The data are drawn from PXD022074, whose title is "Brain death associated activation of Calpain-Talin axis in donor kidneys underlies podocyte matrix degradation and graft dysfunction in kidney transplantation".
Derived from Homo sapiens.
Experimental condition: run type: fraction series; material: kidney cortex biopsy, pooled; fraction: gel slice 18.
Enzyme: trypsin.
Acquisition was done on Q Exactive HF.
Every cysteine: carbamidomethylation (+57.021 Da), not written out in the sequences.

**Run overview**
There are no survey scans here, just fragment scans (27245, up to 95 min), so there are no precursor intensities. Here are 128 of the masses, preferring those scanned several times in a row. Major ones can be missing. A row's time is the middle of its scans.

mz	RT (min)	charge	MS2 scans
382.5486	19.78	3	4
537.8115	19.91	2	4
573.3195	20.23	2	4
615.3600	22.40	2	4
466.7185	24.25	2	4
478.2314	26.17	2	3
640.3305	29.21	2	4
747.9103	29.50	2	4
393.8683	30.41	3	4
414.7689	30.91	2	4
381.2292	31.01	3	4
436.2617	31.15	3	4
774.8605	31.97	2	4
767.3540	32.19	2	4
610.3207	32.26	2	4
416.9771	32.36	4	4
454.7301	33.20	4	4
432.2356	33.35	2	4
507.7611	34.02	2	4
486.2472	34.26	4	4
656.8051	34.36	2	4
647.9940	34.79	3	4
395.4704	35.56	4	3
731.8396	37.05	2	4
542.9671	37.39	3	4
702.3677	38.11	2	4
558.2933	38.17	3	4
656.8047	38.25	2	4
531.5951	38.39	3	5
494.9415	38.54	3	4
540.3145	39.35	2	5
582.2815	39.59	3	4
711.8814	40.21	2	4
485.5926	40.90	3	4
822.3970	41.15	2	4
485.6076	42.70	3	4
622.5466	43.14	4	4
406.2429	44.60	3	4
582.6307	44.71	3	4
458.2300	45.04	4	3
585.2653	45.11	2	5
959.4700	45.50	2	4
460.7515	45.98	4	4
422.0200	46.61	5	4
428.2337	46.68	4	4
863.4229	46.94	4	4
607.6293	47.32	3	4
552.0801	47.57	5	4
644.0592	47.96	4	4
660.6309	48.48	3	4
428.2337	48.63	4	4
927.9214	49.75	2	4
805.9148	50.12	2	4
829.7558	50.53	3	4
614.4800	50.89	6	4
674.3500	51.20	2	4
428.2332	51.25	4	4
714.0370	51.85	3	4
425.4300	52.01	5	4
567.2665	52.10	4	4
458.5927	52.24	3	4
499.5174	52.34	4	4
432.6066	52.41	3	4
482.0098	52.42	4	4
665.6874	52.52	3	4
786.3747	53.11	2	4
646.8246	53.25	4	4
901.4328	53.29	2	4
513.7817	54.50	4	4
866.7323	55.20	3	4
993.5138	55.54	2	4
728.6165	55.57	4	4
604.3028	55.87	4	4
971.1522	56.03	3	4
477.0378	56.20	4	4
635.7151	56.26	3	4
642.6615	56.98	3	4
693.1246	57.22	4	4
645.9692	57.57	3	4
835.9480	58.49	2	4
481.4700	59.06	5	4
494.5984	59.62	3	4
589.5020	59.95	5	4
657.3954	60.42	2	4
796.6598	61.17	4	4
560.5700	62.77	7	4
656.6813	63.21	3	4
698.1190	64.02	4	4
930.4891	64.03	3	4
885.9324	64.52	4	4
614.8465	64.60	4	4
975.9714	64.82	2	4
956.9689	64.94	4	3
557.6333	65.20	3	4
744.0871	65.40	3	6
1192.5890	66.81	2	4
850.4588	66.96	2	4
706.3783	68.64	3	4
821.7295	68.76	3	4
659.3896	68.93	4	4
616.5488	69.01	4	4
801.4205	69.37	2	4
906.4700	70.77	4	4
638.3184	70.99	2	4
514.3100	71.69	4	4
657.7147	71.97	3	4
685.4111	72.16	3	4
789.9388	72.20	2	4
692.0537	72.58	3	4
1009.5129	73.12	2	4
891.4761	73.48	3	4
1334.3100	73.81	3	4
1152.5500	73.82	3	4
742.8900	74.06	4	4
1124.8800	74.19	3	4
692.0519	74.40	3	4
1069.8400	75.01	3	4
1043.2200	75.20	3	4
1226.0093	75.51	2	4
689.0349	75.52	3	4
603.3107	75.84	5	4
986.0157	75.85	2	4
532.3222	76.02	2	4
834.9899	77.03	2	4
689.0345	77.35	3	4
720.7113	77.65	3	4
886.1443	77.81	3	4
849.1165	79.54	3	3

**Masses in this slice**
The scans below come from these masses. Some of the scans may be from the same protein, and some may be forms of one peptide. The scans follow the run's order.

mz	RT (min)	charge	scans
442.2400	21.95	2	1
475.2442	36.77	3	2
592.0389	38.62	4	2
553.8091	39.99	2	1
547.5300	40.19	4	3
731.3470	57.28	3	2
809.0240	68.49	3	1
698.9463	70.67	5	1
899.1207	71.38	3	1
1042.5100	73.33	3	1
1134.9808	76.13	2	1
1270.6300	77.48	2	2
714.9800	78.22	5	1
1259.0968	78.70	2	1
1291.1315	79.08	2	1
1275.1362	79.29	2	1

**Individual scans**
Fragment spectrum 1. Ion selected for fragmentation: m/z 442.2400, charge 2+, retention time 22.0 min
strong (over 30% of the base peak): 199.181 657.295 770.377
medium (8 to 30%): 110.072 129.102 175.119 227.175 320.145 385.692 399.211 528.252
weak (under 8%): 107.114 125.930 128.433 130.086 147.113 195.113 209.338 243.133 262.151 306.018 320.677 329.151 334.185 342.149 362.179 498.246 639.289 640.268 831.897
Fragment annotation: [(175.119, "y1"), (262.151, "y2"), (657.295, "y5"), (329.151, "y5++"), (770.377, "y6"), (385.692, "y6++"), (227.175, "b2"), (639.289, "y5-H2O"), (640.268, "y5-NH3"), (320.145, "y5-H2O++"), (199.181, "a2")]
Best hit: LLFM[Oxidation]TSR, probability 90%

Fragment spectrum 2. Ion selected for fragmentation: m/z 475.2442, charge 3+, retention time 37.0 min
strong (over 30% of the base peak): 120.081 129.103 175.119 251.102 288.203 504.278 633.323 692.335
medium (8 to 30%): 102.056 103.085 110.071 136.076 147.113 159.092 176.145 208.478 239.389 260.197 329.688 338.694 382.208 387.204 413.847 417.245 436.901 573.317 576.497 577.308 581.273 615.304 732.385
Fragment annotation: [(175.119, "y1"), (288.203, "y2"), (417.245, "y3"), (504.278, "y4"), (633.323, "y5"), (732.385, "y6"), (573.317, "y9++"), (436.901, "y10+++"), (692.335, "b5"), (615.304, "y5-H2O"), (387.204, "b6-H2O++"), (251.102, "a2"), (577.308, "internal-YREK"), (102.056, "imm. E"), (136.076, "imm. Y")]
Best hit: DYREKVESELR, probability 99%

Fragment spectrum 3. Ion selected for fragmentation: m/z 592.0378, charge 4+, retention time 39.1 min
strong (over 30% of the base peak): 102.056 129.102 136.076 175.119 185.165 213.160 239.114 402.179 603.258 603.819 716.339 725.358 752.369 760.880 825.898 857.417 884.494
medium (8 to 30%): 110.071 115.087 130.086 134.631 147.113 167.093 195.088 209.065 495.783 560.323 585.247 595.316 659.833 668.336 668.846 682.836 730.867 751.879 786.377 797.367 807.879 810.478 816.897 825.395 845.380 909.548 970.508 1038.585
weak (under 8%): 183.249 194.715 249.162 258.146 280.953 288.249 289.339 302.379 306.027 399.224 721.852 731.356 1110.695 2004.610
Fragment annotation: [(175.119, "y1"), (495.783, "y7++"), (603.819, "y9++"), (668.336, "y10++"), (725.358, "y11++"), (760.880, "y12++"), (825.395, "y13++"), (239.114, "b2"), (402.179, "b3"), (603.258, "b5"), (716.339, "b6"), (845.380, "b7"), (595.316, "y9-NH3++"), (659.833, "y10-NH3++"), (751.879, "y12-H2O++"), (752.369, "y12-NH3++"), (816.897, "y13-NH3++"), (585.247, "b5-H2O"), (102.056, "imm. E"), (110.071, "imm. H"), (136.076, "imm. Y"), (825.898, "y13++ isotope")]
Best hit: THYSNIEANESEEVRQFRR, probability 99%

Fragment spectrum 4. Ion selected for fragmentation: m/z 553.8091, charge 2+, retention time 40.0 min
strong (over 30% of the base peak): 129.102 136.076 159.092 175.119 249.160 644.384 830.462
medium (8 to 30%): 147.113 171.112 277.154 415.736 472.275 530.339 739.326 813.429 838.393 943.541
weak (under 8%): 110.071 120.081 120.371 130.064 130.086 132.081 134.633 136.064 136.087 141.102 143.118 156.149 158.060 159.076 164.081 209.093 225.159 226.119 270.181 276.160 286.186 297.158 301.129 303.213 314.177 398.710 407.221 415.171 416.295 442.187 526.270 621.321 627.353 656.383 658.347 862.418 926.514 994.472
Fragment annotation: [(175.119, "y1"), (303.213, "y2"), (416.295, "y3"), (530.339, "y4"), (644.384, "y5"), (830.462, "y6"), (415.736, "y6++"), (943.541, "y7"), (472.275, "y7++"), (277.154, "b2"), (286.186, "y2-NH3"), (627.353, "y5-NH3"), (314.177, "y5-NH3++"), (813.429, "y6-NH3"), (407.221, "y6-NH3++"), (926.514, "y7-NH3"), (249.160, "a2"), (301.129, "internal-WN"), (415.171, "internal-WNN"), (136.076, "imm. Y"), (159.092, "imm. W")]
Best hit: YLWNNIKR, probability 99%

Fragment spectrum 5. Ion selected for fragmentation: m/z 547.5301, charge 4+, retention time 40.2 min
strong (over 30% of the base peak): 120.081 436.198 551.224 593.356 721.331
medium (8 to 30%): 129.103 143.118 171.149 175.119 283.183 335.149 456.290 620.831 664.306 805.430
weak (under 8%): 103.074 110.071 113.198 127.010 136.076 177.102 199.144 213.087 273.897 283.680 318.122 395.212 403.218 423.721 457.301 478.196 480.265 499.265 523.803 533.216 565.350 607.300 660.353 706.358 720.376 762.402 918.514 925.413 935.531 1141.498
Fragment annotation: [(175.119, "y1"), (335.149, "y2"), (436.198, "y3"), (551.224, "y4"), (664.306, "y5"), (721.331, "y6"), (925.413, "y8"), (1141.498, "y10"), (199.144, "b2"), (456.290, "b4"), (593.356, "b5"), (805.430, "b7"), (403.218, "b7++"), (918.514, "b8"), (523.803, "b9++"), (660.353, "b12++"), (762.402, "b14++"), (318.122, "y2-NH3"), (533.216, "y4-H2O"), (171.149, "a2"), (213.087, "internal-PD"), (395.212, "internal-TRH"), (110.071, "imm. H"), (120.081, "imm. F")]
Best hit: VVTRHPDLKTDGFGIDTCR, probability 99%

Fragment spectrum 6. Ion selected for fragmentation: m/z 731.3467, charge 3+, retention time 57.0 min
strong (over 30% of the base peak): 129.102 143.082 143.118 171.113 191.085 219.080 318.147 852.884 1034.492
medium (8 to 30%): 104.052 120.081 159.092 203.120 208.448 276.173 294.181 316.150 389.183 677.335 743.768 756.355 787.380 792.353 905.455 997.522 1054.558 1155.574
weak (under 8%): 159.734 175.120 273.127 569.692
Fragment annotation: [(294.181, "y2"), (756.355, "y6"), (997.522, "y8"), (1054.558, "y9"), (787.380, "y14++"), (852.884, "y15++"), (219.080, "b2"), (318.147, "b3"), (389.183, "b4"), (129.102, "y1-H2O"), (276.173, "y2-H2O"), (677.335, "y12-H2O++"), (191.085, "a2"), (143.118, "internal-VA-CO"), (171.113, "internal-VA"), (104.052, "imm. M"), (120.081, "imm. F")]
Best hit: SMVAVMDSDTTGKLGFEEFK, probability 90%

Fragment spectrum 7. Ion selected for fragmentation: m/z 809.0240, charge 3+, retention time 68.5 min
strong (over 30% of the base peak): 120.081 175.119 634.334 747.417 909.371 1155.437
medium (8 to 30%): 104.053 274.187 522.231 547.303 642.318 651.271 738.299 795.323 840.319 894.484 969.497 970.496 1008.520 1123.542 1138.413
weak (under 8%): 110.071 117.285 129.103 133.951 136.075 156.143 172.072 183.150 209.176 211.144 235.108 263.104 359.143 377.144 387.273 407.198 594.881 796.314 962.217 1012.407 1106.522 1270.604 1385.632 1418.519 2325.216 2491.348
Fragment annotation: [(175.119, "y1"), (274.187, "y2"), (387.273, "y3"), (547.303, "y4"), (634.334, "y5"), (747.417, "y6"), (894.484, "y7"), (1008.520, "y8"), (1123.542, "y9"), (1270.604, "y10"), (1385.632, "y11"), (407.198, "b3"), (522.231, "b4"), (651.271, "b5"), (738.299, "b6"), (795.323, "b7"), (909.371, "b8"), (1155.437, "b10"), (1106.522, "y9-NH3"), (1138.413, "b10-NH3"), (172.072, "internal-GN"), (235.108, "internal-DF-CO"), (263.104, "internal-DF"), (377.144, "internal-FDN"), (104.053, "imm. M"), (120.081, "imm. F"), (136.075, "imm. Y")]
Best hit: RYSDESGNMDFDNFISCLVR, probability 99%

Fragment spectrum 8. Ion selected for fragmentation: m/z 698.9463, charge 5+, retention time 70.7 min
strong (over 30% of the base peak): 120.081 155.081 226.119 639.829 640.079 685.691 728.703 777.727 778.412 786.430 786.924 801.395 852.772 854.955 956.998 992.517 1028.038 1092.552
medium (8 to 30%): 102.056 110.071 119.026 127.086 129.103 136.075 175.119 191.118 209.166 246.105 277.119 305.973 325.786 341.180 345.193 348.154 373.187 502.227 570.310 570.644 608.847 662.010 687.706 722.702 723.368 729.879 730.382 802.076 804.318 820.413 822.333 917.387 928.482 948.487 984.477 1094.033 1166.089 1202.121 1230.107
Fragment annotation: [(175.119, "y1"), (729.879, "y11++"), (786.430, "y12++"), (854.955, "y13++"), (570.310, "y13+++"), (928.482, "y14++"), (956.998, "y15++"), (992.517, "y16++"), (662.010, "y16+++"), (1028.038, "y17++"), (685.691, "y17+++"), (1092.552, "y18++"), (728.703, "y18+++"), (1166.089, "y19++"), (777.727, "y19+++"), (1230.107, "y21++"), (820.413, "y21+++"), (852.772, "y22+++"), (246.105, "b3"), (822.333, "b8"), (948.487, "y15-NH3++"), (341.180, "b4-H2O"), (804.318, "b8-H2O"), (917.387, "b9-H2O"), (127.086, "internal-PG-CO"), (155.081, "internal-PG"), (226.119, "internal-PGA"), (277.119, "internal-FE"), (348.154, "internal-AFE"), (373.187, "internal-PGAF"), (502.227, "internal-PGAFE"), (102.056, "imm. E"), (110.071, "imm. H"), (120.081, "imm. F"), (136.075, "imm. Y"), (570.644, "y13+++ isotope"), (730.382, "y11++ isotope")]
Best hit: SGTICSSELPGAFEAAGFHLNEHLYNMIIRR, probability 90%

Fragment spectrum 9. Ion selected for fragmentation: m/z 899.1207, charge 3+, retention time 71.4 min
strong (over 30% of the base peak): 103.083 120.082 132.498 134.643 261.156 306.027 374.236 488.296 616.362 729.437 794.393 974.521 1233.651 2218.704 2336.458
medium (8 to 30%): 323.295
Fragment annotation: [(261.156, "y2"), (374.236, "y3"), (974.521, "y8"), (1233.651, "y11"), (488.296, "b4"), (616.362, "b5"), (729.437, "b6"), (120.082, "imm. F")]
Best hit: RLFAQLAGDDM[Oxidation]EVSATELMNILNK, probability 90%

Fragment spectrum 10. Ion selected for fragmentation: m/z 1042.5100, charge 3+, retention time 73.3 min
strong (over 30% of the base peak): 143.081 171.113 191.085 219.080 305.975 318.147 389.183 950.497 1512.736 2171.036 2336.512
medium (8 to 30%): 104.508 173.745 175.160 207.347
Fragment annotation: [(950.497, "y7"), (219.080, "b2"), (318.147, "b3"), (389.183, "b4"), (191.085, "a2"), (171.113, "internal-VA")]
Best hit: SMVAVMDSDTTGKLGFEEFKYLWNNIK with an M+2 precursor, probability 55%

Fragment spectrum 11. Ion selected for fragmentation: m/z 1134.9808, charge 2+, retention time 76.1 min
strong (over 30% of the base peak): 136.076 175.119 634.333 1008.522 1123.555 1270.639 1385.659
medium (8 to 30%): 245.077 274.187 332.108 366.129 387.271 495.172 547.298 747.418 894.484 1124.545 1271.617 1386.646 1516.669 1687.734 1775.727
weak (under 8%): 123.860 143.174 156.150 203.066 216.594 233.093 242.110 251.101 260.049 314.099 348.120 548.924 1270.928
Compared with scan 7, the neutral mass is about 156.10 Da lighter. The peaks in common include that scan's y3, y4, y5, y6, y7, y8, y9 and y11. Shifted by that mass: scan 7's b3 to 251.101 (b2 here), b4 to 366.129 (b3 here), b5 to 495.172 (b4 here).
Fragment annotation: [(175.119, "y1"), (274.187, "y2"), (387.271, "y3"), (547.298, "y4"), (634.333, "y5"), (747.418, "y6"), (894.484, "y7"), (1008.522, "y8"), (1123.555, "y9"), (1270.639, "y10"), (1385.659, "y11"), (1687.734, "y14"), (251.101, "b2"), (366.129, "b3"), (495.172, "b4"), (233.093, "b2-H2O"), (348.120, "b3-H2O"), (203.066, "internal-SD"), (245.077, "internal-DE"), (314.099, "internal-SDE-H2O"), (332.108, "internal-SDE"), (136.076, "imm. Y")]
Best hit: YSDESGNMDFDNFISCLVR, probability 99%

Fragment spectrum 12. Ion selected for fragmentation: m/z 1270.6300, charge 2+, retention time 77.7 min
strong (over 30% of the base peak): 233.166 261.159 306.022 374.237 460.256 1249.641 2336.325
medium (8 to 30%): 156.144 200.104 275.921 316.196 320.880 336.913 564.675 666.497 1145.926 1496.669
Fragment annotation: [(374.237, "y3"), (1249.641, "y11"), (261.159, "b2"), (460.256, "b4"), (233.166, "a2"), (200.104, "internal-AQ")]
Best hit: LFAQLAGDDMEVSATELM[Oxidation]NILNK with an M+1 precursor, probability 60%

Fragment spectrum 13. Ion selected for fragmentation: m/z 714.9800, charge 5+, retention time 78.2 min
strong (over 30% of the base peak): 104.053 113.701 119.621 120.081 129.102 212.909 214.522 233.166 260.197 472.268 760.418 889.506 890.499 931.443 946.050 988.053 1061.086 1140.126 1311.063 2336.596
Fragment annotation: [(260.197, "y2"), (472.268, "y4"), (889.506, "y15++"), (946.050, "y16++"), (1061.086, "y18++"), (1140.126, "y20++"), (760.418, "y20+++"), (931.443, "b9"), (129.102, "y1-H2O"), (233.166, "a2"), (104.053, "imm. M"), (120.081, "imm. F")]
Best hit: LFAQLAGDDMEVSATELMNILNKVVTRHPDLK with an M+2 precursor, probability 60%

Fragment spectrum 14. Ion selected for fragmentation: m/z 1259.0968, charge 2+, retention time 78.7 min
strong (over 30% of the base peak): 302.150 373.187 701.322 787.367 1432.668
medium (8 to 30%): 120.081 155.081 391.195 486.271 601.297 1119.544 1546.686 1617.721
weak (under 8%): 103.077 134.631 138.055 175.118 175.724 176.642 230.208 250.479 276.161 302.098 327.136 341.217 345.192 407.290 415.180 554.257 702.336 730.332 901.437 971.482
Fragment annotation: [(175.118, "y1"), (391.195, "y3"), (554.257, "y4"), (701.322, "y5"), (901.437, "y7"), (1119.544, "y9"), (1432.668, "y12"), (155.081, "b2"), (302.150, "b3"), (373.187, "b4"), (486.271, "b5"), (601.297, "b6"), (730.332, "b7"), (787.367, "b8"), (971.482, "b10"), (345.192, "a4"), (302.098, "internal-DEG"), (415.180, "internal-LDEG"), (120.081, "imm. F")]
Best hit: [Delta:H(2)C(2)]-AGFALDEGIANPTDAFTVFYSER, probability 90%

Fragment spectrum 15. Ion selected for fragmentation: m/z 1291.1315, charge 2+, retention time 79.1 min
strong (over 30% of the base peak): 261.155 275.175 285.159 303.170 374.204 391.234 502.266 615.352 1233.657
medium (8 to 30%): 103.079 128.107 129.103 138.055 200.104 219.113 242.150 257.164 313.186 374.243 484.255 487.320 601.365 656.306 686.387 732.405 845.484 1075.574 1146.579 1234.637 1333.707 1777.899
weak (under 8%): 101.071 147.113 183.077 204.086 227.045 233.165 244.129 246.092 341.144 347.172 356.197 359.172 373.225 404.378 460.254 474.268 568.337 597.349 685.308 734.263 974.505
Compared with scan 9, this peptide measures about 114.09 Da lighter. Shared peaks include that scan's y2, y3 and y11. Moved by the same mass: that scan's b4 to 374.204 (b3 here), b5 to 502.266 (b4 here), b6 to 615.352 (b5 here).
Fragment annotation: [(147.113, "y1"), (261.155, "y2"), (374.243, "y3"), (487.320, "y4"), (601.365, "y5"), (732.405, "y6"), (845.484, "y7"), (1075.574, "y9"), (1233.657, "y11"), (303.170, "b2"), (374.204, "b3"), (502.266, "b4"), (615.352, "b5"), (686.387, "b6"), (129.103, "y1-H2O"), (244.129, "y2-NH3"), (285.159, "b2-H2O"), (356.197, "b3-H2O"), (484.255, "b4-H2O"), (597.349, "b5-H2O"), (128.107, "a1"), (275.175, "a2"), (474.268, "a4"), (200.104, "internal-AQ"), (219.113, "internal-FA"), (242.150, "internal-QL"), (246.092, "internal-MN"), (313.186, "internal-AQL"), (347.172, "internal-FAQ"), (359.172, "internal-LMN"), (460.254, "internal-FAQL"), (101.071, "imm. Q")]
Best hit: [Acetyl]-LFAQLAGDDM[Oxidation]EVSATELMNILNK, probability 90%

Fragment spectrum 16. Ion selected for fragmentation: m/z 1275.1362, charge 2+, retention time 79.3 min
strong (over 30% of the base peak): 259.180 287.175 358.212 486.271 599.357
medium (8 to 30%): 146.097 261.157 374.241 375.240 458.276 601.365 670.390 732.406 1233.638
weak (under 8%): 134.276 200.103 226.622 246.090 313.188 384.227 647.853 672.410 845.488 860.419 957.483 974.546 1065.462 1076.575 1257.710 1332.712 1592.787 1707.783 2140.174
Compared with scan 15, the neutral mass is about 31.99 Da lighter. The peaks in common include that scan's y2, y3, y5, y6, y7 and y11.
Fragment annotation: [(261.157, "y2"), (374.241, "y3"), (601.365, "y5"), (732.406, "y6"), (845.488, "y7"), (974.546, "y8"), (1233.638, "y11"), (1332.712, "y12"), (1592.787, "y14"), (287.175, "b2"), (358.212, "b3"), (486.271, "b4"), (599.357, "b5"), (670.390, "b6"), (957.483, "b9"), (259.180, "a2"), (458.276, "a4"), (200.103, "internal-AQ"), (246.090, "internal-MN"), (313.188, "internal-AQL"), (384.227, "internal-AQLA")]
Best hit: [Delta:H(2)C(2)]-LFAQLAGDDMEVSATELMNILNK, probability 90%

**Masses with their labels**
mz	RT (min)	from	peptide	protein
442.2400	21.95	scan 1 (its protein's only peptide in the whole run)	LLFM[Oxidation]TSR	INTS3 (rests on one peptide)
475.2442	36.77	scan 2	DYREKVESELR	YWHAQ
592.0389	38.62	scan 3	THYSNIEANESEEVRQFRR	CAPNS1
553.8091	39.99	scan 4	YLWNNIKR	CAPNS1
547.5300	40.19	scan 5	VVTRHPDLKTDGFGIDTCR	CAPNS1
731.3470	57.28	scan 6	SMVAVMDSDTTGKLGFEEFK	CAPNS1
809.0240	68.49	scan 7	RYSDESGNMDFDNFISCLVR	CAPNS1
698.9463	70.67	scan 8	SGTICSSELPGAFEAAGFHLNEHLYNMIIRR	CAPNS1
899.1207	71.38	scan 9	RLFAQLAGDDM[Oxidation]EVSATELMNILNK	CAPNS1
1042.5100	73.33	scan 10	SMVAVMDSDTTGKLGFEEFKYLWNNIK with an M+2 precursor (uncertain)	CAPNS1, if the peptide is right
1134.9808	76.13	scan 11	YSDESGNMDFDNFISCLVR	CAPNS1
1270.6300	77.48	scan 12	LFAQLAGDDMEVSATELM[Oxidation]NILNK with an M+1 precursor (uncertain)	CAPNS1, if the peptide is right
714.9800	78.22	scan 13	LFAQLAGDDMEVSATELMNILNKVVTRHPDLK with an M+2 precursor (uncertain)	CAPNS1, if the peptide is right
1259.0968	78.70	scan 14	[Delta:H(2)C(2)]-AGFALDEGIANPTDAFTVFYSER	ACY1
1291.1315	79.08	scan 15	[Acetyl]-LFAQLAGDDM[Oxidation]EVSATELMNILNK	CAPNS1
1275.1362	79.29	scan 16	[Delta:H(2)C(2)]-LFAQLAGDDMEVSATELMNILNK	CAPNS1

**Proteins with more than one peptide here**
- Scans 3, 4, 5, 6, 7, 8, 9, 11, 15 and 16: 9 peptides of Calpain small subunit 1 (CAPNS1, P04632). These scans cover residues 85-173 and 186-235 of its 268 residues. Scans 10, 12 and 13 may belong here too.